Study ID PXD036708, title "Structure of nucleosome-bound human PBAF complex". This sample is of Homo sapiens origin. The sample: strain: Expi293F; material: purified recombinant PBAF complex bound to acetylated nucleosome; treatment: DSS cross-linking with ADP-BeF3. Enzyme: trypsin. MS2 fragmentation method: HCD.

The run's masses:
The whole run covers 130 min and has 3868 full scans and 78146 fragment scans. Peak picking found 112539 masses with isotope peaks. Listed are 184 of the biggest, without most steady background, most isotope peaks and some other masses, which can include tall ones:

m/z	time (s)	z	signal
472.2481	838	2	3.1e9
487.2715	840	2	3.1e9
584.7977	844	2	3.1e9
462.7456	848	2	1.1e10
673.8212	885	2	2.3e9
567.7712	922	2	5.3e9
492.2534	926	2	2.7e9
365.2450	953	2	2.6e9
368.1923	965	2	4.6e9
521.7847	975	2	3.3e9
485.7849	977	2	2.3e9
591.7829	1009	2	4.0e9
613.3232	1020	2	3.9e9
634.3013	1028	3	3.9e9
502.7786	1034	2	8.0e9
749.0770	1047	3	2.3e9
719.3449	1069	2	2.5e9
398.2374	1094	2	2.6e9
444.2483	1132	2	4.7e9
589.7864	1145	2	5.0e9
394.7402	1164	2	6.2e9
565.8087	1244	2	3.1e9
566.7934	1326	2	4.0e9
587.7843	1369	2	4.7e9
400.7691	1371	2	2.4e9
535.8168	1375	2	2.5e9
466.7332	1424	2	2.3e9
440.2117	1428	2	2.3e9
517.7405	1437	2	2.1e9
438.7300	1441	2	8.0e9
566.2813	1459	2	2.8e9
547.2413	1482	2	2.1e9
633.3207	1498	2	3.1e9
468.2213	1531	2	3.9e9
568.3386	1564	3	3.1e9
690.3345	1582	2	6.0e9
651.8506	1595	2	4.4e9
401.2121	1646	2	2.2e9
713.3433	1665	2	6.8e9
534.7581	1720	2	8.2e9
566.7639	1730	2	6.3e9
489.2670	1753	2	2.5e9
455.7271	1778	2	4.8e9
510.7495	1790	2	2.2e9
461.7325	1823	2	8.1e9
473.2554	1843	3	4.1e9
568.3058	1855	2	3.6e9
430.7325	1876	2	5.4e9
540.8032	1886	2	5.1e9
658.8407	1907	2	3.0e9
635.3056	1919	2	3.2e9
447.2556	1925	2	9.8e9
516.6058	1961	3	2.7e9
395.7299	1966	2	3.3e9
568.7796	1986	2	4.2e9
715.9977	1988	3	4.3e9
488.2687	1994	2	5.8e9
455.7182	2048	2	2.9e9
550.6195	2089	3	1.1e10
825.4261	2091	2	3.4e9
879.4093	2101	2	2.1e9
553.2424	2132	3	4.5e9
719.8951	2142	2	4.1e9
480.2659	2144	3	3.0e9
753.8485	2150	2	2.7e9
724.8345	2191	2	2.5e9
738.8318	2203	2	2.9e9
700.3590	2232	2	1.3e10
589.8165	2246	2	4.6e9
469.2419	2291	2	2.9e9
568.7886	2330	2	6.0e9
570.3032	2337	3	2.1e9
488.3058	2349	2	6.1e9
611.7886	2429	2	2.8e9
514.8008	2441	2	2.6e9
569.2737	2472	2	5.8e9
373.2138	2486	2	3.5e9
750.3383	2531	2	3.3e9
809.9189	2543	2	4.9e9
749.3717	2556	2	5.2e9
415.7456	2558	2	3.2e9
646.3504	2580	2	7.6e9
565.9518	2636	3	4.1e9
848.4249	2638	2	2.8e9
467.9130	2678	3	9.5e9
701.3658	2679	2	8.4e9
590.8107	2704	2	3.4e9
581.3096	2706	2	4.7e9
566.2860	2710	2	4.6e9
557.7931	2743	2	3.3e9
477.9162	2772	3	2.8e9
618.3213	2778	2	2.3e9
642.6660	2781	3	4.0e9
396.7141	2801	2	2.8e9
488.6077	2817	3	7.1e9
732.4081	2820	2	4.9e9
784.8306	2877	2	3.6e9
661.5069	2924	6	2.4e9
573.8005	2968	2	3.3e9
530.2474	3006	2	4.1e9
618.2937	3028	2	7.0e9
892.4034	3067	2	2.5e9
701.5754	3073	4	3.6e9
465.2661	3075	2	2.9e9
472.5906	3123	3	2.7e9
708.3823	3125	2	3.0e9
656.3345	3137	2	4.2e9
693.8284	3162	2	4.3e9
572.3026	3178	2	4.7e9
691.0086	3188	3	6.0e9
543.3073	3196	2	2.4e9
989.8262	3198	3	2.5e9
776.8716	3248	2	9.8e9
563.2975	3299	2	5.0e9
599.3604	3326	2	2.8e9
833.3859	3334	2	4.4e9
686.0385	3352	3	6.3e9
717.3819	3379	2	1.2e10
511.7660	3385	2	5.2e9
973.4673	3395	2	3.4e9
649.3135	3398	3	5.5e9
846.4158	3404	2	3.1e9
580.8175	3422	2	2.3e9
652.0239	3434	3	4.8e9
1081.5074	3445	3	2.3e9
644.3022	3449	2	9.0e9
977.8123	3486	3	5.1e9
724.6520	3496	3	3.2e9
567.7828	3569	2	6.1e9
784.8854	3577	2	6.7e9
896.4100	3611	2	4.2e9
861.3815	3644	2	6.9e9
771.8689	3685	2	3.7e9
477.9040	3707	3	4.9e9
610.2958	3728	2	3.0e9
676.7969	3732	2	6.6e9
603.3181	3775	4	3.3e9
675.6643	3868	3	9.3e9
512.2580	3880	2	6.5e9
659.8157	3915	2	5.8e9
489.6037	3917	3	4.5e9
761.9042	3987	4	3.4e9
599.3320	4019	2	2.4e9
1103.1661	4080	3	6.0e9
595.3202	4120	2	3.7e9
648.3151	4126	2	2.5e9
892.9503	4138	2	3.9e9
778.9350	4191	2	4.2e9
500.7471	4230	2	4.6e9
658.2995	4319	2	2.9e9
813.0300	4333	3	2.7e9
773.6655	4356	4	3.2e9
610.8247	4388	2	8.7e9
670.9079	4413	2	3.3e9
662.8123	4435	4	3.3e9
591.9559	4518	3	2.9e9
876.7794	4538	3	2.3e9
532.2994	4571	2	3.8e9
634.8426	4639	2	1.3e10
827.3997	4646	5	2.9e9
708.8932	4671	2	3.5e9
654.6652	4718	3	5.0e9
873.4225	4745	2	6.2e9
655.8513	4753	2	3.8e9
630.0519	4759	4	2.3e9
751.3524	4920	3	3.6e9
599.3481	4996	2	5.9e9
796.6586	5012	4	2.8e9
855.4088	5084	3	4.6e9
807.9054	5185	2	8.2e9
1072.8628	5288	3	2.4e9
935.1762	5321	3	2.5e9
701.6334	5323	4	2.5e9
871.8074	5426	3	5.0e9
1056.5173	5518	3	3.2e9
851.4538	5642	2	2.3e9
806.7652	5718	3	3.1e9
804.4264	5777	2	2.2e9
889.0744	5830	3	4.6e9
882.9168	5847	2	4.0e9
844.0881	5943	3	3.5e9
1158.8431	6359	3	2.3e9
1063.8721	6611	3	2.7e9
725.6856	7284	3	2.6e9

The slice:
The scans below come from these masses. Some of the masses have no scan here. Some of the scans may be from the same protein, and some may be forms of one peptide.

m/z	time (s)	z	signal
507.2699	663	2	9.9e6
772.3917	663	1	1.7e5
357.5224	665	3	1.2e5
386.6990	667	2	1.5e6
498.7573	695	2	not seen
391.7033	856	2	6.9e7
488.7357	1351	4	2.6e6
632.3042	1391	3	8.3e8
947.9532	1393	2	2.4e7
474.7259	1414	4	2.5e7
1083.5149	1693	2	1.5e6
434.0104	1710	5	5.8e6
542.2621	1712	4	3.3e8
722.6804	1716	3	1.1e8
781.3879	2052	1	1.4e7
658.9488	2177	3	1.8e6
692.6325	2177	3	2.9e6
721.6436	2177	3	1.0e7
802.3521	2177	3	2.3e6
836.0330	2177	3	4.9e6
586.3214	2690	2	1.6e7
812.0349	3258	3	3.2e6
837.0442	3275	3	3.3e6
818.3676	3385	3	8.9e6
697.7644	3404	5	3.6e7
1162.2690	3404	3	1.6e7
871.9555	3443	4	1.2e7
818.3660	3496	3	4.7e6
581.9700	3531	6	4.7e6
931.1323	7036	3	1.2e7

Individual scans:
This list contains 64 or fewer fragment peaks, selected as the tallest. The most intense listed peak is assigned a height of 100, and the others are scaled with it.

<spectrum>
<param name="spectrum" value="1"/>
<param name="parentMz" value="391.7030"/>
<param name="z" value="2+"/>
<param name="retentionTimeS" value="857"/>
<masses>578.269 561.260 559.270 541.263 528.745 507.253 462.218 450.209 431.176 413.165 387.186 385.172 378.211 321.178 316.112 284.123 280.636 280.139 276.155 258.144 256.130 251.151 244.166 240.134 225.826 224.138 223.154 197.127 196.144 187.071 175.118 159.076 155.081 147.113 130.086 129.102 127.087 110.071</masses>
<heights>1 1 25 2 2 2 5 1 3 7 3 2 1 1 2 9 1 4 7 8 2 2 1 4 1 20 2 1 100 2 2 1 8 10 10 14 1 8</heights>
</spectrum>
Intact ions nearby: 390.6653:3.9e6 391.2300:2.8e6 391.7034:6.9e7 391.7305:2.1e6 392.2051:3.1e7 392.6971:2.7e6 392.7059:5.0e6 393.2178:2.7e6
Potential peptides: unassigned

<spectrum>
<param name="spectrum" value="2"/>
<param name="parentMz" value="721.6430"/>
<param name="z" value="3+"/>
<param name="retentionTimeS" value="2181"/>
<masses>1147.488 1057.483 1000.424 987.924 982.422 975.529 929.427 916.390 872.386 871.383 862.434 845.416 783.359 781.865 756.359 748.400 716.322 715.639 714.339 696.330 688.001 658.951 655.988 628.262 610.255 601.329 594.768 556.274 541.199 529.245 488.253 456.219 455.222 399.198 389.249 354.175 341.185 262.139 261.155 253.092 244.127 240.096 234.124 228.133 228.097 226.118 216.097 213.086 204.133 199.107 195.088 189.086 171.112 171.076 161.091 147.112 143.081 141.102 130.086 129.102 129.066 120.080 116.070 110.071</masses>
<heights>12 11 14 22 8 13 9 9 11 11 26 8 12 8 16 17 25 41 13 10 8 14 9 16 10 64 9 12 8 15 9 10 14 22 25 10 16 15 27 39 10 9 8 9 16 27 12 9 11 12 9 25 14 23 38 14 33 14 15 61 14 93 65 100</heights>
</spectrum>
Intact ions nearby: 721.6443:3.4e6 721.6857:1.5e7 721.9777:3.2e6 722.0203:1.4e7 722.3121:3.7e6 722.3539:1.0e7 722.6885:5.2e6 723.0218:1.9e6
Potential peptides:
1. STGSSGHDSSLFEDKNDHDK (high)
Protein: Bromodomain-containing protein 7 (BRD7, Q9NPI1)
Annotated peaks: {"immonium H": 110.071, "immonium F": 120.080, "y1-H2O": 129.102, "y1-NH3": 130.086, "y1": 147.112, "a2": 161.091, "b2-H2O": 171.076, "b2": 189.086, "GH internal": 195.088, "b3-H2O": 228.097, "y2-H2O": 244.127, "HD internal": 253.092, "y2": 262.139, "y3": 399.198, "y5-H2O": 610.255, "y5": 628.262, "y18+++": 658.951, "precursor-H2O+++": 715.639, "y6": 756.359, "y7": 871.383, "y15++": 872.386, "y8-H2O": 982.422, "y18++": 987.924, "y8": 1000.424, "y9": 1147.488}

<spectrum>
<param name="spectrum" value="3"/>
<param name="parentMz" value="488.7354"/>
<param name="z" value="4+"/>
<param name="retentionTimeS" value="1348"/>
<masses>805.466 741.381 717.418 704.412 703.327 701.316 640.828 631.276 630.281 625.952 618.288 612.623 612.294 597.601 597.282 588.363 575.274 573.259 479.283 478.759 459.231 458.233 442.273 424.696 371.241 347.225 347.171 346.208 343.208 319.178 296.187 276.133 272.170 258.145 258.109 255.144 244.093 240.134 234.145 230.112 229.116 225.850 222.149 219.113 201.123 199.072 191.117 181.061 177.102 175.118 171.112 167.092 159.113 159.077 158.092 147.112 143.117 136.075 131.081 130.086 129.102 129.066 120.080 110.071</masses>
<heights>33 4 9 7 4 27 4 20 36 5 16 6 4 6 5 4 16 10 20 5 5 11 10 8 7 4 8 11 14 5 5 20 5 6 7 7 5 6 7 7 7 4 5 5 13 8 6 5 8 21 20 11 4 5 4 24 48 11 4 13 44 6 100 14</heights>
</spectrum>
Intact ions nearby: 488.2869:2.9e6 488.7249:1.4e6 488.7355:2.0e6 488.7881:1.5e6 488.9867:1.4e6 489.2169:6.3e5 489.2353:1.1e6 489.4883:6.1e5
Potential peptides:
1. VENEAEKDLQC(cam)H(cam)APVR (very low)
2. VENEAEK(cam)DLQC(cam)HAPVR (very low)
Protein: Bromodomain-containing protein 7 (BRD7, Q9NPI1), if the peptide is right
Annotated peaks (best match): {"immonium H": 110.071, "y1-NH3": 158.092, "y1": 175.118, "a2": 201.123, "b2": 229.116, "y3": 371.241, "y4": 442.273, "y14+++": 575.274, "y15+++": 618.288, "y10++": 640.828}

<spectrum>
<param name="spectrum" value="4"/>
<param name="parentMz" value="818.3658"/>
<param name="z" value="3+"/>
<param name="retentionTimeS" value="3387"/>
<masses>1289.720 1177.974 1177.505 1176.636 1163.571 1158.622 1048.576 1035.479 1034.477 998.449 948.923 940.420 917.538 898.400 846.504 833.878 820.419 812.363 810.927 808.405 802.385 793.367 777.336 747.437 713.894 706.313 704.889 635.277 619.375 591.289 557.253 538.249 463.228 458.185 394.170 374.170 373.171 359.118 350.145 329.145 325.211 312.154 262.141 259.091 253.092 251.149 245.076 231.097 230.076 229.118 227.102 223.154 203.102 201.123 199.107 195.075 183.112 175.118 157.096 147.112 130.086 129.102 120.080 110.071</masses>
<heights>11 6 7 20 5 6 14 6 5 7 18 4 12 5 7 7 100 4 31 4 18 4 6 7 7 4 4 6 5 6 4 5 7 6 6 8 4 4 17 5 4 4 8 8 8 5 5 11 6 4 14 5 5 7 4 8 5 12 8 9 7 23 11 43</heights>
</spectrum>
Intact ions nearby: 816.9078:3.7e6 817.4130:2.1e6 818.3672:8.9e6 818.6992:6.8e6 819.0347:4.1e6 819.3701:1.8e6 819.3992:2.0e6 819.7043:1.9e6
Potential peptides:
1. VGGN(deam)EVTELSTGSSGHDSSLFEDK (fairly high)
Protein: Bromodomain-containing protein 7 (BRD7, Q9NPI1)
Annotated peaks: {"immonium H": 110.071, "immonium F": 120.080, "a2": 129.102, "y1-NH3": 130.086, "y1": 147.112, "b2": 157.096, "GGN(deam) internal": 230.076, "y2": 262.141, "b4": 329.145, "GGN(deam)E internal": 359.118, "y3-H2O": 373.171, "b5": 458.185, "y4": 538.249, "b6": 557.253, "y15++": 777.336, "precursor-H2O+++": 812.363, "y16++": 833.878, "y17++": 898.400, "y8": 940.420, "y18++": 948.923, "y19++": 998.449, "y23++": 1177.505}

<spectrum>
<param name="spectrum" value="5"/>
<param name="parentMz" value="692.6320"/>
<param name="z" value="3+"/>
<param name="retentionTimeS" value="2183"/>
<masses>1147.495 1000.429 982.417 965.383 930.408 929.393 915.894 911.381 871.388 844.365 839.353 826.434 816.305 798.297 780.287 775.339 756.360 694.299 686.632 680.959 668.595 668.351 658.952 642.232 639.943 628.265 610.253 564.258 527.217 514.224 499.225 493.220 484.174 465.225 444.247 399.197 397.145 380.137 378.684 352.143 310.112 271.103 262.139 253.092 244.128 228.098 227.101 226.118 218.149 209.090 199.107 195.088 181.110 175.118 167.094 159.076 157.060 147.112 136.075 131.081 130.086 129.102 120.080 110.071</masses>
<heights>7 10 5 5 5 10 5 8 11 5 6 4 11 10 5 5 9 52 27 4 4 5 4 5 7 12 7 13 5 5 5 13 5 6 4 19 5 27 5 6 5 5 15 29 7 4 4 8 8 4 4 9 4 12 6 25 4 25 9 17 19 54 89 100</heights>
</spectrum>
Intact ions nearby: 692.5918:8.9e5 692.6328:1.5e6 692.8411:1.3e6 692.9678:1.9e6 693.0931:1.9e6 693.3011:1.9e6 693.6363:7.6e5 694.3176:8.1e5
Relative to scan 2, this peptide measures about 87.03 Da lighter. The two peak together, so the shorter may have broken off the longer in the ion source. Shared peaks include scan 2's y2, y3, y5, y6, y7, y8, y9 and y18+++.
Potential peptides:
1. TGSSGHDSSLFEDKNDHDK (high)
Protein: Bromodomain-containing protein 7 (BRD7, Q9NPI1)
Annotated peaks: {"immonium H": 110.071, "immonium F": 120.080, "y1-H2O": 129.102, "y1-NH3": 130.086, "a2": 131.081, "y1": 147.112, "b2": 159.076, "GH-CO internal": 167.094, "GH internal": 195.088, "b3-H2O": 228.098, "y2-H2O": 244.128, "HD internal": 253.092, "y2": 262.139, "GHD internal": 310.112, "y6++": 378.684, "SGHD internal": 397.145, "y3": 399.197, "a6": 499.225, "y4": 514.224, "b6": 527.217, "y5-H2O": 610.253, "y5": 628.265, "y17+++": 639.943, "y18+++": 658.952, "precursor-H2O+++": 686.632, "y6": 756.360, "y13++": 775.339, "b9-H2O": 798.297, "b9": 816.305, "b16++": 839.353, "y7": 871.388, "b10-H2O": 911.381, "y16++": 915.894, "b10": 929.393, "y8-H2O": 982.417, "y8": 1000.429, "y9": 1147.495}

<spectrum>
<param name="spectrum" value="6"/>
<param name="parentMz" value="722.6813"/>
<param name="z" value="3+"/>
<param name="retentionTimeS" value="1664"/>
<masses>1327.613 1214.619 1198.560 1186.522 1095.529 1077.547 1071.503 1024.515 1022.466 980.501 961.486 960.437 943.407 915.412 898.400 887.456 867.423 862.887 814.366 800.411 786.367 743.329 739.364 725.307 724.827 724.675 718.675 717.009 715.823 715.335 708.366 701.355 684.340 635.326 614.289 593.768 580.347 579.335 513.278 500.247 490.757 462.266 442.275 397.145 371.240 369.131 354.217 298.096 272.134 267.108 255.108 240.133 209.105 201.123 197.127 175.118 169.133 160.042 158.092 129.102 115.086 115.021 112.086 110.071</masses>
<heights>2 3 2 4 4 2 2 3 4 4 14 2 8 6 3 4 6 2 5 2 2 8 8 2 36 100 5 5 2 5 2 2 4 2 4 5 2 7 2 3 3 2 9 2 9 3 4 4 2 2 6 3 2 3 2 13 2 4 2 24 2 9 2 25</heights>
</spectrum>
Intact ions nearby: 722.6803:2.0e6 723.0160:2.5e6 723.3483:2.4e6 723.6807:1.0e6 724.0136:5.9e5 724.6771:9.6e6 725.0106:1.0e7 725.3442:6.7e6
Potential peptides:
1. DRVENEAEKDLQC(cam)HAPVR (high)
Protein: Bromodomain-containing protein 7 (BRD7, Q9NPI1)
Annotated peaks: {"immonium H": 110.071, "immonium R-NH3": 112.086, "y1-NH3": 158.092, "y1": 175.118, "b2-NH3": 255.108, "b2": 272.134, "C(cam)HA internal": 369.131, "y3": 371.240, "y4": 442.275, "y8++": 490.757, "b4": 500.247, "y5": 579.335, "b10++": 593.768, "b5": 614.289, "y17+++": 684.340, "a6": 715.335, "precursor-NH3+++": 717.009, "y6": 739.364, "b6": 743.329, "a7": 786.367, "b7": 814.366, "b14++": 862.887, "y7": 867.423, "b15++": 898.400, "a8": 915.412, "b8": 943.407, "y8": 980.501, "b9": 1071.503, "y9": 1095.529, "b10": 1186.522}

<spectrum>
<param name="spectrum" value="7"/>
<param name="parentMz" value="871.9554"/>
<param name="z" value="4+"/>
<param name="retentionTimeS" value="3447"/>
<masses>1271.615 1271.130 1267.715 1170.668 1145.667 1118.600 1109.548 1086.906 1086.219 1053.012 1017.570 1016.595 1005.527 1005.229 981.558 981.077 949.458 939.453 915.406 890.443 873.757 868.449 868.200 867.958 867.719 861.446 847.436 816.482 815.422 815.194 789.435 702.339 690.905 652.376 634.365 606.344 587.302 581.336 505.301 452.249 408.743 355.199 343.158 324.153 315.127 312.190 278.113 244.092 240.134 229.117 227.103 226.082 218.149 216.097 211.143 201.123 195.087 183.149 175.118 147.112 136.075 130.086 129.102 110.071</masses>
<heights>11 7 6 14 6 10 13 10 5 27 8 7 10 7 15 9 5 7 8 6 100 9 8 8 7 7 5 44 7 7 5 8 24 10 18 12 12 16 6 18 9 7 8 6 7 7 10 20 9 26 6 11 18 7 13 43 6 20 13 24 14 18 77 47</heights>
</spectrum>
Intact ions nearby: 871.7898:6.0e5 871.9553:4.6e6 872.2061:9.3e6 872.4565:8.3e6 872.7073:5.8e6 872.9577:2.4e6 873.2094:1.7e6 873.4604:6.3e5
Potential peptides:
1. VENEAEKDLQC(cam)HAPVRLDLPPEKPLTSSLAK (high)
Protein: Bromodomain-containing protein 7 (BRD7, Q9NPI1)
Annotated peaks: {"immonium H": 110.071, "y1-H2O": 129.102, "y1-NH3": 130.086, "y1": 147.112, "LP-CO internal": 183.149, "a2": 201.123, "LP internal": 211.143, "EN-CO internal": 216.097, "y2": 218.149, "EN-H2O internal": 226.082, "PE internal": 227.103, "b2": 229.117, "EN internal": 244.092, "PLT internal": 312.190, "NEA internal": 315.127, "PPE internal": 324.153, "b3": 343.158, "PEK internal": 355.199, "y8++": 408.743, "PPEK internal": 452.249, "y5": 505.301, "PVRLD internal": 581.336, "y6": 606.344, "y12++": 634.365, "y13++": 690.905, "b18+++": 702.339, "y8": 816.482, "b23+++": 890.443, "b8": 915.406, "y18++": 981.077, "y19++": 1016.595, "b18++": 1053.012, "y29+++": 1086.219, "b19++": 1109.548, "y11": 1170.668, "y12": 1267.715, "b22++": 1271.130}

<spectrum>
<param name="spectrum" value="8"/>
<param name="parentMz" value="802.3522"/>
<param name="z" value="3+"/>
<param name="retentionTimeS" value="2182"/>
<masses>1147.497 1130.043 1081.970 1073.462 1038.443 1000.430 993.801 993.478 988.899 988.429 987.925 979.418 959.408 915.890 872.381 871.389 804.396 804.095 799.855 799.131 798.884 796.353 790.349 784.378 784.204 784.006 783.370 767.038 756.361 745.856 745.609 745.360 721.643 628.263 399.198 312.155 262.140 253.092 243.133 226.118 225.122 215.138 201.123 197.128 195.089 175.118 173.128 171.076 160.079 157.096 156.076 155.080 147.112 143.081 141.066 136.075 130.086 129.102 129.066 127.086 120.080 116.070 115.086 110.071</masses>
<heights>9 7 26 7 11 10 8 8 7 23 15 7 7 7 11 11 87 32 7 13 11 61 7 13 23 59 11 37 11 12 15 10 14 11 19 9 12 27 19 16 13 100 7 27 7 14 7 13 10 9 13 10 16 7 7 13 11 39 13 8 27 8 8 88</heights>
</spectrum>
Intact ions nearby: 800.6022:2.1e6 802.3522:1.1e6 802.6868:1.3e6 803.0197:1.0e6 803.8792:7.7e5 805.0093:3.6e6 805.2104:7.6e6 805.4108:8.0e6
Compared with scan 2, the neutral mass is about 242.13 Da heavier. The two peak together, so the shorter may have broken off the longer in the ion source. Recurring here: scan 2's y3, y5, y6, y7, y8, y9, y15++ and y18++.
Potential peptides:
1. ELSTGSSGHDSSLFEDKNDHDK (high)
Protein: Bromodomain-containing protein 7 (BRD7, Q9NPI1)
Annotated peaks: {"immonium H": 110.071, "immonium F": 120.080, "y1-H2O": 129.102, "y1-NH3": 130.086, "y1": 147.112, "LS-CO internal": 173.128, "LS internal": 201.123, "a2": 215.138, "b2-H2O": 225.122, "b2": 243.133, "HD internal": 253.092, "y2": 262.140, "b3-H2O": 312.155, "y3": 399.198, "y5": 628.263, "y20+++": 721.643, "y6": 756.361, "precursor-H2O+++": 796.353, "y7": 871.389, "y15++": 872.381, "y16++": 915.890, "y17++": 959.408, "y18-NH3++": 979.418, "y18++": 987.925, "y18++ isotope": 988.429, "y8": 1000.430, "y19++": 1038.443, "y20++": 1081.970, "y9": 1147.497}

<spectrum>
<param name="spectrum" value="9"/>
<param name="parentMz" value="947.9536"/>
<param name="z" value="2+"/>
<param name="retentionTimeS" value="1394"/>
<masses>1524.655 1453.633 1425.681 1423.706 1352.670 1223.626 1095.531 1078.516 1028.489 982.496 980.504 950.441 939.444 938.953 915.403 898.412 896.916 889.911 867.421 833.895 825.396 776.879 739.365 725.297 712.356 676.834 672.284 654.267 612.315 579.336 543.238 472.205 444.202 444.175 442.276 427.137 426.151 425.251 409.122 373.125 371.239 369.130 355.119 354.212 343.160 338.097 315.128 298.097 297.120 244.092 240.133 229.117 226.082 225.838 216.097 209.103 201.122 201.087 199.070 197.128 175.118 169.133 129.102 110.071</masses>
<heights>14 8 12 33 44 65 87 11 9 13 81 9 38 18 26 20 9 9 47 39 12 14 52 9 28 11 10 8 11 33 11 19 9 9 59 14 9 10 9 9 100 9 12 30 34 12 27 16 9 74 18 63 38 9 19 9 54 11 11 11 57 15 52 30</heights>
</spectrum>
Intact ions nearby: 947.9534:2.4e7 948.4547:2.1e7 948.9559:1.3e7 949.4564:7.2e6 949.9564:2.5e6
Against scan 6, the neutral mass is about 271.13 Da lighter. Shared peaks include that scan's y1, y3, y4, y5, y6, y7, y8 and y9. Shifted by that mass: scan 6's b4 to 229.117 (b2 here), b5 to 343.160 (b3 here), b6 to 472.205 (b4 here), b7 to 543.238 (b5 here), b8 to 672.284 (b6 here).
Potential peptides:
1. VENEAEKDLQC(cam)HAPVR (high)
Protein: Bromodomain-containing protein 7 (BRD7, Q9NPI1)
Annotated peaks: {"immonium H": 110.071, "PV-CO internal": 169.133, "y1": 175.118, "PV internal": 197.128, "EA internal": 201.087, "a2": 201.122, "HA internal": 209.103, "EN-CO internal": 216.097, "EN-H2O internal": 226.082, "b2": 229.117, "EN internal": 244.092, "NEA-H2O internal": 297.120, "C(cam)H internal": 298.097, "NEA internal": 315.128, "b3": 343.160, "y3-NH3": 354.212, "C(cam)HA internal": 369.130, "y3": 371.239, "y4-NH3": 425.251, "QC(cam)H internal": 426.151, "y4": 442.276, "b4": 472.205, "b5": 543.238, "y5": 579.336, "y10++": 612.315, "b6-H2O": 654.267, "b6": 672.284, "y11++": 676.834, "y12++": 712.356, "y6": 739.365, "y13++": 776.879, "y14++": 833.895, "y7": 867.421, "y15-NH3++": 889.911, "y15++": 898.412, "b8": 915.403, "precursor-H2O++": 938.953, "precursor-NH3++": 939.444, "y8": 980.504, "b9": 1028.489, "y9-NH3": 1078.516, "y9": 1095.531, "y10": 1223.626, "y11": 1352.670, "y12": 1423.706, "b12": 1453.633, "b13": 1524.655}

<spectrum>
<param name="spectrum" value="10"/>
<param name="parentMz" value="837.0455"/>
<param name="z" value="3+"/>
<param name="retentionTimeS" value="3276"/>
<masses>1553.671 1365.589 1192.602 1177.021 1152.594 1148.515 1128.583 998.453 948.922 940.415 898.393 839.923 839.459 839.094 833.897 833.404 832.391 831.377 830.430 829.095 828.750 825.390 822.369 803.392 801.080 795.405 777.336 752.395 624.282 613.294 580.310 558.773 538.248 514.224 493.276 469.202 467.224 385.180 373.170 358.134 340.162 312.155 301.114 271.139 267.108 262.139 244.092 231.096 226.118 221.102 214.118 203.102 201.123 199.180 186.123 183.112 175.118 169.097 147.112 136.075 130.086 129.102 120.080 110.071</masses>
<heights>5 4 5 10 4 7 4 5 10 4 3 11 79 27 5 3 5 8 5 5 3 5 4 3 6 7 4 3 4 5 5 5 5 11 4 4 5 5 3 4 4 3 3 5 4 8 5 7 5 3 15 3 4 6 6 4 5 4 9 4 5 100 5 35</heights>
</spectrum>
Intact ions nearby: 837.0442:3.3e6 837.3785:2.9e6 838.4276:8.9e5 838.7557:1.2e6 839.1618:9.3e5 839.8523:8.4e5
Relative to scan 4, the neutral mass is about 56.04 Da heavier. The peaks in common include that scan's y1, y2, y4, y8, y15++, y17++, y18++ and y19++. Moved by the same mass: scan 4's b4 to 385.180, b5 to 514.224, b6 to 613.294.
Potential peptides:
1. (cam)-VGGNEVTELSTGSSGHDSSLFEDK (fairly high)
Protein: Bromodomain-containing protein 7 (BRD7, Q9NPI1)
Annotated peaks: {"immonium H": 110.071, "immonium F": 120.080, "a1": 129.102, "y1-NH3": 130.086, "y1": 147.112, "VT-H2O internal": 183.112, "a2": 186.123, "VT internal": 201.123, "TE-CO internal": 203.102, "b2": 214.118, "TE internal": 231.096, "NE internal": 244.092, "y2": 262.139, "b3": 271.139, "GNE internal": 301.114, "GGNE internal": 358.134, "y3-H2O": 373.170, "b4": 385.180, "b5": 514.224, "y4": 538.248, "b6": 613.294, "y15++": 777.336, "y7": 825.390, "precursor-NH3+++": 831.377, "y17++": 898.393, "y8": 940.415, "y18++": 948.922, "y19++": 998.453, "y22++": 1148.515, "y23++": 1177.021, "y13": 1365.589, "y15": 1553.671}

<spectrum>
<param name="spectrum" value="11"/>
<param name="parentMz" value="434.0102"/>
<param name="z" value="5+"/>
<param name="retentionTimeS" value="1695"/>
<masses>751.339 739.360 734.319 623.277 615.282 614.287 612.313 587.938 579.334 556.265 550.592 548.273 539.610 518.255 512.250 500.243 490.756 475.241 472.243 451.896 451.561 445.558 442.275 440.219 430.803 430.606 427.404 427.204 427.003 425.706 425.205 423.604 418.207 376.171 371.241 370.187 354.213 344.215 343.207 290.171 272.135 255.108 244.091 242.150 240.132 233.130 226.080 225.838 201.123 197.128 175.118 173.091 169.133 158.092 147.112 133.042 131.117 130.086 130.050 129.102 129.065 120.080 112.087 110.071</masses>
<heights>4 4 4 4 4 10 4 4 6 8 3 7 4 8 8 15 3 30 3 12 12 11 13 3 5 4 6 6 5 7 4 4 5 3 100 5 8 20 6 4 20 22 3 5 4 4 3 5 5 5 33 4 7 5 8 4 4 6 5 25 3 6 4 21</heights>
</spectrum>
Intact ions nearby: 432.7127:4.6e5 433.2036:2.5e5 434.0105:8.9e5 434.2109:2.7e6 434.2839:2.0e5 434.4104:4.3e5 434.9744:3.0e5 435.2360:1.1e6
Same neutral mass as scan 6, in a different charge state. The peaks in common include scan 6's b4, b5, y1, y3, y4, y5, y6 and y8++.
Potential peptides:
1. DRVENEAEKDLQC(cam)HAPVR (high)
Protein: Bromodomain-containing protein 7 (BRD7, Q9NPI1)
Annotated peaks: {"immonium H": 110.071, "immonium R-NH3": 112.087, "immonium C(cam)": 133.042, "y1-NH3": 158.092, "PV-CO internal": 169.133, "y1": 175.118, "PV internal": 197.128, "EN-H2O internal": 226.080, "LQ internal": 242.150, "EN internal": 244.091, "b2-NH3": 255.108, "b2": 272.135, "y5++": 290.171, "a3": 343.207, "y3-NH3": 354.213, "y6++": 370.187, "y3": 371.241, "y7-NH3++": 425.706, "precursor-NH3^5": 430.606, "precursor-NH3^5 isotope": 430.803, "y4": 442.275, "y11+++": 451.561, "y11+++ isotope": 451.896, "y12+++": 475.241, "y8++": 490.756, "b4": 500.243, "y13+++": 518.255, "y9++": 548.273, "y14+++": 556.265, "y5": 579.334, "y10++": 612.313, "b5": 614.287, "y6": 739.360}

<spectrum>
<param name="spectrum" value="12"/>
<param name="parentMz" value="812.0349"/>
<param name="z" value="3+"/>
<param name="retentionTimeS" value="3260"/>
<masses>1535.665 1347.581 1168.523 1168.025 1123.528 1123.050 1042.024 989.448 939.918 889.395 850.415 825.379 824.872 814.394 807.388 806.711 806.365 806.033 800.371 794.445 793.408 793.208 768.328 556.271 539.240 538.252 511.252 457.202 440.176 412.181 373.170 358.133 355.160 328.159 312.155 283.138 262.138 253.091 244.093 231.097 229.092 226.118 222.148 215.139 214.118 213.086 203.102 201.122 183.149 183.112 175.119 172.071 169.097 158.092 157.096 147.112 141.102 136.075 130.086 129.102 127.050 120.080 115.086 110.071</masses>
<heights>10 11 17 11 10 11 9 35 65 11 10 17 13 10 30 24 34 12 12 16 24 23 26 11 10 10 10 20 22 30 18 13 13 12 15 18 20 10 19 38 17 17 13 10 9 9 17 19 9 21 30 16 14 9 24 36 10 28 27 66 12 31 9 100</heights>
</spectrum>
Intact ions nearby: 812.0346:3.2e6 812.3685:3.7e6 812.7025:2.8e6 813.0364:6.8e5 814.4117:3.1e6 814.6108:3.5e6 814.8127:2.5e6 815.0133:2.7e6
Potential peptides:
1. VGGNEVTELSTGSSGHDS(-h2o)SLFEDK (very low)
2. VGGNEVTELSTGSSGHDSS(-h2o)LFEDK (very low)
3. VGGNEVTELSTGSSGHDSSLFE(-h2o)DK (very low)
4. VGGNEVTELSTGSSGHDSSLFED(-h2o)K (very low)
Protein: Bromodomain-containing protein 7 (BRD7, Q9NPI1), if the peptide is right
Annotated peaks (best match): {"immonium H": 110.071, "immonium F": 120.080, "a2": 129.102, "y1-NH3": 130.086, "y1": 147.112, "b2": 157.096, "GN internal": 172.071, "VT-H2O internal": 183.112, "VT internal": 201.122, "TE-CO internal": 203.102, "TE-H2O internal": 213.086, "b3": 214.118, "GGN internal": 229.092, "TE internal": 231.097, "NE internal": 244.093, "HD internal": 253.091, "y2": 262.138, "b4": 328.159, "GGNE internal": 358.133, "y3-H2O": 373.170, "b5-NH3": 440.176, "b5": 457.202, "y4": 538.252, "b6-NH3": 539.240, "b6": 556.271, "y15++": 768.328, "precursor-H2O+++": 806.033, "precursor-NH3+++": 806.365, "y7": 807.388, "y16++": 824.872, "y16++ isotope": 825.379, "y17++": 889.395, "y18++": 939.918, "y19++": 989.448, "y23++": 1168.025, "y23++ isotope": 1168.523, "y13": 1347.581, "y15": 1535.665}

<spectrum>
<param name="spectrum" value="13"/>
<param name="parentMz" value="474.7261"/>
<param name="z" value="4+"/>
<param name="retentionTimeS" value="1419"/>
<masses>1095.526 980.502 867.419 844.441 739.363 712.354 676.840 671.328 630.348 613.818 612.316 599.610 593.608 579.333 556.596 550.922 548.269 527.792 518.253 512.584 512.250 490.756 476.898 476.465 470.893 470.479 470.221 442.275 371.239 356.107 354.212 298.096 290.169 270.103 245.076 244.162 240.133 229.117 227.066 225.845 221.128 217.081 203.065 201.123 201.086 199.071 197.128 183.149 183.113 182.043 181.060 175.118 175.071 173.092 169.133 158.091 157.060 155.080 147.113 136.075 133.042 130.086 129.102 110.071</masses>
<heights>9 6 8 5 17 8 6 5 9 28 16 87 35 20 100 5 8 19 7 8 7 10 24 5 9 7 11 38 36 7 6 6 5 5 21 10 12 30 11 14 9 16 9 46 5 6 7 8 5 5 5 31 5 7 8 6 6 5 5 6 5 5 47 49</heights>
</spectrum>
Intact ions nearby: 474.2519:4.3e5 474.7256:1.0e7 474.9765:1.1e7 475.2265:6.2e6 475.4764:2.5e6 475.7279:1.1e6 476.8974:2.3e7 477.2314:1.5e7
Compared with scan 9, this peptide measures about 0.98 Da heavier. Recurring here: that scan's y5, y6, y7, y8, y9, y10++, y11++ and y12++.
Potential peptides:
1. VEN(deam)EAEKDLQC(cam)HAPVR (fairly high)
Protein: Bromodomain-containing protein 7 (BRD7, Q9NPI1)
Annotated peaks: {"immonium H": 110.071, "immonium C(cam)": 133.042, "y1-NH3": 158.091, "PV-CO internal": 169.133, "EA-CO internal": 173.092, "y1": 175.118, "PV internal": 197.128, "EA internal": 201.086, "a2": 201.123, "EN(deam)-CO internal": 217.081, "EN(deam)-H2O internal": 227.066, "b2": 229.117, "EN(deam) internal": 245.076, "y5++": 290.169, "C(cam)H internal": 298.096, "y3-NH3": 354.212, "y3": 371.239, "y4": 442.275, "precursor-H2O++++": 470.221, "y8++": 490.756, "y13+++": 518.253, "y9++": 548.269, "y14+++": 556.596, "y5": 579.333, "y15+++": 599.610, "y10++": 612.316, "y11++": 676.840, "y12++": 712.354, "y6": 739.363, "y7": 867.419, "y8": 980.502, "y9": 1095.526}

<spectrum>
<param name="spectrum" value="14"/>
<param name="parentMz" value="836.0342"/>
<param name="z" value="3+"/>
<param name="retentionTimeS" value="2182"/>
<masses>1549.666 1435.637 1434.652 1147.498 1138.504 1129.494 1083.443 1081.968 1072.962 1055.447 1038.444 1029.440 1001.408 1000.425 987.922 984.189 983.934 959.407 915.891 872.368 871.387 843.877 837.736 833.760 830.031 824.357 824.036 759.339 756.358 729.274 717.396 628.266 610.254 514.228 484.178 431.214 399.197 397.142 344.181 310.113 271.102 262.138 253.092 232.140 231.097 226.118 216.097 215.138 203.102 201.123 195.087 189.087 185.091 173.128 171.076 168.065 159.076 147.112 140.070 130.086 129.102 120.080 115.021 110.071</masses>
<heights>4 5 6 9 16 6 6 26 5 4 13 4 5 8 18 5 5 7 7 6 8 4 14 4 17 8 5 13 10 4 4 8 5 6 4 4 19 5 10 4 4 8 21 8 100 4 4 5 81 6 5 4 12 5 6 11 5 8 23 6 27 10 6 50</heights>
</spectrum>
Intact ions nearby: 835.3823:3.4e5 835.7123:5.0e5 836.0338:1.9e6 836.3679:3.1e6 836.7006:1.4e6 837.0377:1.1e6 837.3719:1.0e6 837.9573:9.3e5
Relative to scan 8, the neutral mass is about 101.05 Da heavier. The two peak together, so the shorter may have broken off the longer in the ion source. Recurring here: scan 8's y8, y9, y15++, y16++, y17++, y18++, y19++ and y20++. Shifted by that mass: that scan's b2 to 344.181 (b3 here).
Potential peptides:
1. TELSTGSSGHDSSLFEDKNDHDK (high)
Protein: Bromodomain-containing protein 7 (BRD7, Q9NPI1)
Annotated peaks: {"immonium H": 110.071, "immonium F": 120.080, "y1-H2O": 129.102, "y1-NH3": 130.086, "y1": 147.112, "TG internal": 159.076, "ST-H2O internal": 171.076, "LS-CO internal": 173.128, "ST internal": 189.087, "GH internal": 195.087, "LS internal": 201.123, "a2": 203.102, "b2": 231.097, "HD internal": 253.092, "y2": 262.138, "GHD internal": 310.113, "b3": 344.181, "SGHD internal": 397.142, "y3": 399.197, "b4": 431.214, "y4": 514.228, "y5-H2O": 610.254, "y5": 628.266, "y6": 756.358, "y21+++": 759.339, "precursor-H2O+++": 830.031, "y14++": 843.877, "y7": 871.387, "y15++": 872.368, "y16++": 915.891, "y17++": 959.407, "y18++": 987.922, "y8": 1000.425, "y19-H2O++": 1029.440, "y19++": 1038.444, "y20-H2O++": 1072.962, "y20++": 1081.968, "y9-H2O": 1129.494, "y21++": 1138.504, "y9": 1147.498, "y12": 1434.652, "y13": 1549.666}

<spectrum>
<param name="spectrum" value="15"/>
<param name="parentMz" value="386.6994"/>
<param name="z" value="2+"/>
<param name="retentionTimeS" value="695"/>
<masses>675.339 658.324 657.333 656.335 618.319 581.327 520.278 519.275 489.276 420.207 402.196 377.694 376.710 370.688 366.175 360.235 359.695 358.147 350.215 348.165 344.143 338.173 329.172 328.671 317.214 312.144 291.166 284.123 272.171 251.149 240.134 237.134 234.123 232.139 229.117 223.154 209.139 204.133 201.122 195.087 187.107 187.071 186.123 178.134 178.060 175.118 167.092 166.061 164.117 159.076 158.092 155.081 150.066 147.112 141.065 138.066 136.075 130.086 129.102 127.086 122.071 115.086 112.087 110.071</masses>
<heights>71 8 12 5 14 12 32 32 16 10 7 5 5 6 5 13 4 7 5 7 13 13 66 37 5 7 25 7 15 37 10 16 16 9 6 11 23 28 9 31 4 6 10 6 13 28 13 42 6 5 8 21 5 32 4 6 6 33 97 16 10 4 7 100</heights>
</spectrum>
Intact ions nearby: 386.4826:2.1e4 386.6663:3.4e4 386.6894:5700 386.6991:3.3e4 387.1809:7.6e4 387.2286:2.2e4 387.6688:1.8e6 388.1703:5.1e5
Potential peptides:
1. PGEEKGR (high)
Protein: Bromodomain-containing protein 7 (BRD7, Q9NPI1)
Annotated peaks: {"immonium R-NH3": 112.087, "a2": 127.086, "b2": 155.081, "y1-NH3": 158.092, "y1": 175.118, "y2": 232.139, "b3": 284.123, "y6-H2O++": 329.172, "y6++": 338.173, "y3": 360.235, "precursor-H2O++": 377.694, "y4": 489.276, "y5": 618.319, "y6-H2O": 657.333, "y6": 675.339}

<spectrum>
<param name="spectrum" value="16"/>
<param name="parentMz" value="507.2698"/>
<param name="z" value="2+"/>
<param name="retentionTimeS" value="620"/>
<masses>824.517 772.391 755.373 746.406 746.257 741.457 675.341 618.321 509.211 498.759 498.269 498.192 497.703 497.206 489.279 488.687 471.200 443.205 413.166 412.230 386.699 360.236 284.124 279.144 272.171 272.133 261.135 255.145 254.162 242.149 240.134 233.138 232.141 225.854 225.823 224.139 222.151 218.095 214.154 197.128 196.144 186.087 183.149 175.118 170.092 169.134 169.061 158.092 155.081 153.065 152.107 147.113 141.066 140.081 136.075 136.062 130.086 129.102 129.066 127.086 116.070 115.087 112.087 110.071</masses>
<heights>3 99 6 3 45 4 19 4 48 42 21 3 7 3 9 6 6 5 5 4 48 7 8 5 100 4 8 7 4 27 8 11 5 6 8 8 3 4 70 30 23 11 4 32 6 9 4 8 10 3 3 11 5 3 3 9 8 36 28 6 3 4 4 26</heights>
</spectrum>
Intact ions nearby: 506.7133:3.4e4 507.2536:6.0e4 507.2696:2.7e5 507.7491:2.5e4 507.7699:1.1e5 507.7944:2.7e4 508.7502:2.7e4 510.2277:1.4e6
Compared with scan 15, this peptide measures about 241.14 Da heavier. Shared peaks include scan 15's y1, y2, y3, y4, y5 and y6.
Potential peptides:
1. QIPGEEKGR (high)
Protein: Bromodomain-containing protein 7 (BRD7, Q9NPI1)
Annotated peaks: {"immonium R-NH3": 112.087, "PG-CO internal": 127.086, "PG internal": 155.081, "y1-NH3": 158.092, "y1": 175.118, "a2": 214.154, "b2-H2O": 224.139, "y2": 232.141, "b2": 242.149, "PGE internal": 284.124, "y3": 360.236, "y7++": 386.699, "PGEE internal": 413.166, "y4": 489.279, "precursor-H2O++": 498.269, "precursor-NH3++": 498.759, "y5": 618.321, "y6": 675.341, "y7-NH3": 755.373, "y7": 772.391}

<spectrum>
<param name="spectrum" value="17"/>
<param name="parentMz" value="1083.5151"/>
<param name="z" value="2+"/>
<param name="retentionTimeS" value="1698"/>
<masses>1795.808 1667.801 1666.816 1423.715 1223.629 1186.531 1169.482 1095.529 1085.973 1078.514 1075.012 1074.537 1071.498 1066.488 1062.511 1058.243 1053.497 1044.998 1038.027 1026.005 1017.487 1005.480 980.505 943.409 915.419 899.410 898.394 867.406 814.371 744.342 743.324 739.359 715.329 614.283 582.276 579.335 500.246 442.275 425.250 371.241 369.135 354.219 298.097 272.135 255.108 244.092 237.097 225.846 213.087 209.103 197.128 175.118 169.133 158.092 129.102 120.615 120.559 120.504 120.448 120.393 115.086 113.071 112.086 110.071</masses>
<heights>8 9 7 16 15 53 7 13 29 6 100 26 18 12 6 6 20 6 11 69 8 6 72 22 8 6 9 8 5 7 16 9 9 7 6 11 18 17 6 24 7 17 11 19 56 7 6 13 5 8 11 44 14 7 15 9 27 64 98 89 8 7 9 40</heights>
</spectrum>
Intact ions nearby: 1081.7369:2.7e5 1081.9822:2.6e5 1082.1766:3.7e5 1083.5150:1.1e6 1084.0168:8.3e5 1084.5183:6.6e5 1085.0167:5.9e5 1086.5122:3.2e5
Same neutral mass as scan 11, in a different charge state and at about the same time. Recurring here: scan 11's b2, b4, b5, y1, y3, y4, y5 and y6.
Potential peptides:
1. DRVENEAEKDLQC(cam)HAPVR (high)
Protein: Bromodomain-containing protein 7 (BRD7, Q9NPI1)
Annotated peaks: {"immonium H": 110.071, "immonium R-NH3": 112.086, "y1-NH3": 158.092, "PV-CO internal": 169.133, "y1": 175.118, "PV internal": 197.128, "HA internal": 209.103, "EN internal": 244.092, "b2-NH3": 255.108, "b2": 272.135, "C(cam)H internal": 298.097, "y3-NH3": 354.219, "C(cam)HA internal": 369.135, "y3": 371.241, "y4-NH3": 425.250, "y4": 442.275, "b4": 500.246, "y5": 579.335, "b5": 614.283, "y6": 739.359, "b6": 743.324, "b7": 814.371, "b15++": 898.394, "a8": 915.419, "b8": 943.409, "y8": 980.505, "y17-NH3++": 1017.487, "y17++": 1026.005, "b9-H2O": 1053.497, "b9": 1071.498, "precursor-H2O++": 1074.537, "precursor-NH3++": 1075.012, "y9-NH3": 1078.514, "y9": 1095.529, "b10": 1186.531, "y10": 1223.629, "y12": 1423.715, "y14": 1666.816, "b15": 1795.808}

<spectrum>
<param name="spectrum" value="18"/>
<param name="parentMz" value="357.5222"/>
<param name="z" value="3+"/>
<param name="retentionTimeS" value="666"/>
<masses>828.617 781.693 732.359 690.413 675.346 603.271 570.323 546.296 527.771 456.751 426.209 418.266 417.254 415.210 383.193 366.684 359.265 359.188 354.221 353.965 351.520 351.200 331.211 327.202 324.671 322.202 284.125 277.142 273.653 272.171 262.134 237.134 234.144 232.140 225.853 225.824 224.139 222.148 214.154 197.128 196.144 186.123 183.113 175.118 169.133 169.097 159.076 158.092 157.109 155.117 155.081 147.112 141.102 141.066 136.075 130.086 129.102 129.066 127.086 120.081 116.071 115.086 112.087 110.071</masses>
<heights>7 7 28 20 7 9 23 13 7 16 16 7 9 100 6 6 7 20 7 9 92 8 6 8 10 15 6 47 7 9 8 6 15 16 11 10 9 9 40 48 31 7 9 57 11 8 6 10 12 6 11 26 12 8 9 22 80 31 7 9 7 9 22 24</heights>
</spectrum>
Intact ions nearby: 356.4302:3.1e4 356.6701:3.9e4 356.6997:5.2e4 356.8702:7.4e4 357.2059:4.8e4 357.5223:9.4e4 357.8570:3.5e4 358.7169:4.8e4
Against scan 16, the neutral mass is about 57.02 Da heavier. The peaks in common include that scan's y1 and y2. Shifted by that mass, divided by the ion's charge: scan 16's y3 to 417.254, y4 to 546.296, y5 to 675.346, y6 to 732.359, y7++ to 415.210.
Potential peptides:
1. QIPGEEK(cam)GR (medium)
Protein: Bromodomain-containing protein 7 (BRD7, Q9NPI1), if the peptide is right
Annotated peaks: {"immonium R-NH3": 112.087, "y1-H2O": 157.109, "y1-NH3": 158.092, "y1": 175.118, "a2": 214.154, "b2-H2O": 224.139, "y2": 232.140, "y4++": 273.653, "y7+++": 277.142, "PGE internal": 284.125, "precursor-H2O+++": 351.520, "y6++": 366.684, "y7++": 415.210, "y3": 417.254, "y4": 546.296, "y5": 675.346, "y6": 732.359}

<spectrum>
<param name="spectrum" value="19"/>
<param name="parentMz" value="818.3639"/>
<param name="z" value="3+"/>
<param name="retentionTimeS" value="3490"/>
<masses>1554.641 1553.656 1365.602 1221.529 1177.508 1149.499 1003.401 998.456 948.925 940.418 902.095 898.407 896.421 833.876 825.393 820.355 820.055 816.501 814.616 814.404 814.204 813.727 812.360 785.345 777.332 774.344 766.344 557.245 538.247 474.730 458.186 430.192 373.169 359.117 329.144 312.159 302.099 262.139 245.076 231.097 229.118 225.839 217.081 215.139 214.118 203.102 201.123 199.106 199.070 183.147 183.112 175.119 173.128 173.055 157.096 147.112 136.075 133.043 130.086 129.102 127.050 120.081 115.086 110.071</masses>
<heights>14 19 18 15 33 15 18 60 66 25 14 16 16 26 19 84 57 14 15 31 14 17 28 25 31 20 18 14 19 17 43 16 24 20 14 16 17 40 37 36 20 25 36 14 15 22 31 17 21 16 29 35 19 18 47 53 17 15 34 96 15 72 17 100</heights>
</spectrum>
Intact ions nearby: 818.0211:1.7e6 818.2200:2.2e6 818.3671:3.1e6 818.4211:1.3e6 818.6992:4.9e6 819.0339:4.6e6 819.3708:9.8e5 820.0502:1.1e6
Same precursor as scan 4, but 2 min later. The peaks in common include scan 4's y4, y8, y15++, y16++, y17++, y18++, y19++ and y23++.
Potential peptides:
1. VGGN(deam)EVTELSTGSSGHDSSLFEDK (high)
Protein: Bromodomain-containing protein 7 (BRD7, Q9NPI1)
Annotated peaks: {"immonium H": 110.071, "immonium F": 120.081, "a2": 129.102, "y1-NH3": 130.086, "y1": 147.112, "b2": 157.096, "GN(deam) internal": 173.055, "VT-CO internal": 173.128, "VT-H2O internal": 183.112, "VT internal": 201.123, "TE-CO internal": 203.102, "b3": 214.118, "N(deam)E-CO internal": 217.081, "EV internal": 229.118, "TE internal": 231.097, "N(deam)E internal": 245.076, "y2": 262.139, "GN(deam)E internal": 302.099, "b4": 329.144, "GGN(deam)E internal": 359.117, "y3-H2O": 373.169, "a5": 430.192, "b5": 458.186, "y4": 538.247, "b6": 557.245, "y15++": 777.332, "y23+++": 785.345, "precursor-H2O+++": 812.360, "y7": 825.393, "y16++": 833.876, "y17++": 898.407, "y8": 940.418, "y18++": 948.925, "y19++": 998.456, "y23++": 1177.508, "y11": 1221.529, "y13": 1365.602, "y15": 1553.656}

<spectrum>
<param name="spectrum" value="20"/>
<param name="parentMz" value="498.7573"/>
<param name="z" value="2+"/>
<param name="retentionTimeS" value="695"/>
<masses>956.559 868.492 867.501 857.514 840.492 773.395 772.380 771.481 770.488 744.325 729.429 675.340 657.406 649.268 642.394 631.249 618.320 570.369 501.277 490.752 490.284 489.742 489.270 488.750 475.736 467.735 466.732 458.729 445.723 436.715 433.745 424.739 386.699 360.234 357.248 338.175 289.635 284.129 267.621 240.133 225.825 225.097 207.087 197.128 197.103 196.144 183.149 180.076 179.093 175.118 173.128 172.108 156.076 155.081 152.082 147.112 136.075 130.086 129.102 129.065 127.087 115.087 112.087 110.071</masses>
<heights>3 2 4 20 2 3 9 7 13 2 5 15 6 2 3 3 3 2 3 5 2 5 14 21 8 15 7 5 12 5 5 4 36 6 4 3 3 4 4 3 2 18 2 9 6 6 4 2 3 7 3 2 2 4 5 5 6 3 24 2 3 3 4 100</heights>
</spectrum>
Compared with scan 16, the neutral mass is about 17.02 Da lighter. Shared peaks include scan 16's y1, y3, y4, y5, y6, y7 and y7++.
Potential peptides:
1. (pyro)-QIPGEEKGR (high)
Protein: Bromodomain-containing protein 7 (BRD7, Q9NPI1)
Annotated peaks: {"immonium R-NH3": 112.087, "y1": 175.118, "a2": 197.128, "y6++": 338.175, "y3": 360.234, "y7++": 386.699, "y4": 489.270, "y5": 618.320, "y6": 675.340, "y7": 772.380}

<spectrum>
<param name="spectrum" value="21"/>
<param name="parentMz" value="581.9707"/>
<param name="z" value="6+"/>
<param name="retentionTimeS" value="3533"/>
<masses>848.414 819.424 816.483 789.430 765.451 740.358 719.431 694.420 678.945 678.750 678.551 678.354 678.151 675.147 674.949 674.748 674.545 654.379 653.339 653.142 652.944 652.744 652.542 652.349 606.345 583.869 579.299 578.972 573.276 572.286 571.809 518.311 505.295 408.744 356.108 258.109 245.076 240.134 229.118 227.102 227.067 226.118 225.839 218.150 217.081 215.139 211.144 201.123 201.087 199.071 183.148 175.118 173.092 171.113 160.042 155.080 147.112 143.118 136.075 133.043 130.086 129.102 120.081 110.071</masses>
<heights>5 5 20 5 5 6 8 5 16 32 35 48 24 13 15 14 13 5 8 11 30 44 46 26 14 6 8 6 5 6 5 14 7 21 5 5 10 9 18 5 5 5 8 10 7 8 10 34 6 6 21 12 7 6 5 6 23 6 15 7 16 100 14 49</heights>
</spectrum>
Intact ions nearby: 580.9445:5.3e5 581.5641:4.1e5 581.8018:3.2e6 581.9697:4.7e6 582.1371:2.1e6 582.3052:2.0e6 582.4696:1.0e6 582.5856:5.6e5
Potential peptides:
1. VEN(deam)EAEKDLQC(cam)HAPVRLDLPPEKPLTSSLAK at M+1 (low)
2. VENEAEKDLQC(cam)HAPVRLDLPPEKPLTSSLAK at M+2 (very low)
3. VENEAEKDLQ(deam)C(cam)HAPVRLDLPPEKPLTSSLAK at M+1 (very low)
Protein: Bromodomain-containing protein 7 (BRD7, Q9NPI1)
Annotated peaks (best match): {"immonium H": 110.071, "y1-H2O": 129.102, "y1-NH3": 130.086, "immonium C(cam)": 133.043, "y1": 147.112, "a2": 201.123, "y2": 218.150, "b2": 229.118, "y8++": 408.744, "y5": 505.295, "precursor-NH3^6": 578.972, "y6": 606.345, "y18+++": 654.379, "PVRLDL internal": 694.420, "y7": 719.431, "b19+++": 740.358, "y8": 816.483}

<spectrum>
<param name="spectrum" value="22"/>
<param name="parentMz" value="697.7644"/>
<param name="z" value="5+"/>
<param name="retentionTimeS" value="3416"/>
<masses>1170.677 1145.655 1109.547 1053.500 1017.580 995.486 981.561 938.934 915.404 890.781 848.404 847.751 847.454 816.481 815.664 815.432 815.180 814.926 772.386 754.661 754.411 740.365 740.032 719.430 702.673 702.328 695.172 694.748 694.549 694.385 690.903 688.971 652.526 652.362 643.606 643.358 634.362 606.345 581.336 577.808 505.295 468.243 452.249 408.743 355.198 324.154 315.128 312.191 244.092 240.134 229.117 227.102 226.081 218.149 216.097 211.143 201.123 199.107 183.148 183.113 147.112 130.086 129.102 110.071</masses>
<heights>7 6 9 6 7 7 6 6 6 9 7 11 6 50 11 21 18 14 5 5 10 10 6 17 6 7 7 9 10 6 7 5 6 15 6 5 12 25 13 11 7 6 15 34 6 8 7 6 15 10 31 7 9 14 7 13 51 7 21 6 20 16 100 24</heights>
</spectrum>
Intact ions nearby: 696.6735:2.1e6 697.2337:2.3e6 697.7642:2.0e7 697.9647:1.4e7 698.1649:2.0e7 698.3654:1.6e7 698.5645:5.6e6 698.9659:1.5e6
The same neutral mass as scan 7, in a different charge state. Recurring here: scan 7's y2, y5, y6, y8, y8++, y11, y12++ and y13++.
Potential peptides:
1. VENEAEKDLQC(cam)HAPVRLDLPPEKPLTSSLAK (fairly high)
Protein: Bromodomain-containing protein 7 (BRD7, Q9NPI1)
Annotated peaks: {"immonium H": 110.071, "y1-H2O": 129.102, "y1-NH3": 130.086, "y1": 147.112, "LP-CO internal": 183.148, "PE-CO internal": 199.107, "a2": 201.123, "LP internal": 211.143, "EN-CO internal": 216.097, "y2": 218.149, "EN-H2O internal": 226.081, "PE internal": 227.102, "b2": 229.117, "EN internal": 244.092, "PLT internal": 312.191, "NEA internal": 315.128, "PPE internal": 324.154, "PEK internal": 355.198, "y8++": 408.743, "PPEK internal": 452.249, "y5": 505.295, "PVRLD internal": 581.336, "y6": 606.345, "y12++": 634.362, "y13++": 690.903, "b18+++": 702.328, "y7": 719.430, "b19+++": 740.032, "b19+++ isotope": 740.365, "b20+++": 772.386, "y8": 816.481, "b22+++": 847.751, "b8": 915.404, "b16++": 938.934, "b17++": 995.486, "b19++": 1109.547, "y11": 1170.677}

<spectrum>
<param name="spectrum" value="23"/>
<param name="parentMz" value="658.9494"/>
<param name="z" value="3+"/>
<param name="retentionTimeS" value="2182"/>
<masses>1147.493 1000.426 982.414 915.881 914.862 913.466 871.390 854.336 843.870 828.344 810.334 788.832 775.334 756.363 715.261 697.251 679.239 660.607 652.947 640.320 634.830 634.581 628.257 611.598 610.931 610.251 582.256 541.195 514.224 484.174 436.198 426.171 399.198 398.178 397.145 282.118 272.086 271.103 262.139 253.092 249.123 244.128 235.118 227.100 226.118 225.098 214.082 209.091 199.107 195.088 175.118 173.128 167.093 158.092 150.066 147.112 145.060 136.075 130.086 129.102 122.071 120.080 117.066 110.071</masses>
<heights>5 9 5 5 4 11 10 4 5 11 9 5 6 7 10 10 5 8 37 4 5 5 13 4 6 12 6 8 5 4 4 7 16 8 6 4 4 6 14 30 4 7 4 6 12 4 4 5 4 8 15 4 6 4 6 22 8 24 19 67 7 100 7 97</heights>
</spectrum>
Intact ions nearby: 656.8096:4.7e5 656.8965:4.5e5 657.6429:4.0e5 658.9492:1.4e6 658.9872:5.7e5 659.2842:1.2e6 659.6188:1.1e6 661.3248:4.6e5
Compared with scan 5, the neutral mass is about 101.05 Da lighter. The two peak together, so the shorter may have broken off the longer in the ion source. Shared peaks include scan 5's y4, y5, y6, y7, y8, y9, y13++ and y16++. Shifted by that mass, divided by the ion's charge: that scan's b6 to 426.171 (b5 here), b9 to 715.261 (b8 here), b10 to 828.344 (b9 here), b16++ to 788.832 (b15++ here).
Potential peptides:
1. GSSGHDSSLFEDKNDHDK (high)
Protein: Bromodomain-containing protein 7 (BRD7, Q9NPI1)
Annotated peaks: {"immonium H": 110.071, "a2": 117.066, "immonium F": 120.080, "y1-H2O": 129.102, "y1-NH3": 130.086, "b2": 145.060, "y1": 147.112, "GH-CO internal": 167.093, "GH internal": 195.088, "b3-H2O": 214.082, "HD-CO internal": 225.098, "y2-H2O": 244.128, "HD internal": 253.092, "y2": 262.139, "b6++": 271.103, "SGH internal": 282.118, "SGHD internal": 397.145, "a5": 398.178, "y3": 399.198, "b5": 426.171, "y7++": 436.198, "y4": 514.224, "b6": 541.195, "b12++": 610.251, "y16+++": 610.931, "y5": 628.257, "precursor-H2O+++": 652.947, "b8-H2O": 697.251, "b8": 715.261, "y6": 756.363, "y13++": 775.334, "b15++": 788.832, "b9-H2O": 810.334, "b9": 828.344, "y14++": 843.870, "y7": 871.390, "b17++": 914.862, "y16++": 915.881, "y8-H2O": 982.414, "y8": 1000.426, "y9": 1147.493}

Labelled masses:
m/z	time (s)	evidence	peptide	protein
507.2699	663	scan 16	QIPGEEKGR	BRD7
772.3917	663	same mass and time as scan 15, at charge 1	PGEEKGR	BRD7
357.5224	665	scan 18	QIPGEEK(cam)GR (uncertain)	BRD7, if the peptide is right
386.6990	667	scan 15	PGEEKGR	BRD7
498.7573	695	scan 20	(pyro)-QIPGEEKGR	BRD7
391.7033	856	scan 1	not assigned	-
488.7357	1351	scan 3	VENEAEKDLQC(cam)H(cam)APVR (only a guess)	BRD7, if the peptide is right
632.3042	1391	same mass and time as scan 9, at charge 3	VENEAEKDLQC(cam)HAPVR	BRD7
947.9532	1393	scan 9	VENEAEKDLQC(cam)HAPVR	BRD7
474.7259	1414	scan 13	VEN(deam)EAEKDLQC(cam)HAPVR	BRD7
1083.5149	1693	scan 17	DRVENEAEKDLQC(cam)HAPVR	BRD7
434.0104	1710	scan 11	DRVENEAEKDLQC(cam)HAPVR	BRD7
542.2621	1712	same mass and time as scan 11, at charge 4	DRVENEAEKDLQC(cam)HAPVR	BRD7
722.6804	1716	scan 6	DRVENEAEKDLQC(cam)HAPVR	BRD7
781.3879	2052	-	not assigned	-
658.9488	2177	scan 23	GSSGHDSSLFEDKNDHDK	BRD7
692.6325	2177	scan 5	TGSSGHDSSLFEDKNDHDK	BRD7
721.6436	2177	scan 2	STGSSGHDSSLFEDKNDHDK	BRD7
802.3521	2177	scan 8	ELSTGSSGHDSSLFEDKNDHDK	BRD7
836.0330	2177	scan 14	TELSTGSSGHDSSLFEDKNDHDK	BRD7
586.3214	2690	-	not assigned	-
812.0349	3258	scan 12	VGGNEVTELSTGSSGHDS(-h2o)SLFEDK (only a guess)	BRD7, if the peptide is right
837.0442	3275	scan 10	(cam)-VGGNEVTELSTGSSGHDSSLFEDK	BRD7
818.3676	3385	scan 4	VGGN(deam)EVTELSTGSSGHDSSLFEDK	BRD7
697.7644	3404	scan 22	VENEAEKDLQC(cam)HAPVRLDLPPEKPLTSSLAK	BRD7
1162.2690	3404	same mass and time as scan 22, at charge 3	VENEAEKDLQC(cam)HAPVRLDLPPEKPLTSSLAK	BRD7
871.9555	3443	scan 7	VENEAEKDLQC(cam)HAPVRLDLPPEKPLTSSLAK	BRD7
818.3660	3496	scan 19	VGGN(deam)EVTELSTGSSGHDSSLFEDK	BRD7
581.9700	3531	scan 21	VEN(deam)EAEKDLQC(cam)HAPVRLDLPPEKPLTSSLAK at M+1 (uncertain)	BRD7
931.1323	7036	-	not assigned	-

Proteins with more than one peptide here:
- Scans 2, 4, 5, 6, 7, 8, 9, 10, 11, 13, 14, 15, 16, 17, 19, 20, 21, 22 and 23: 11 peptides of Bromodomain-containing protein 7 (BRD7, Q9NPI1). These scans cover residues 29-57, 72-80 and 95-127 of its 651 residues. Scans 3, 12 and 18 may belong here too.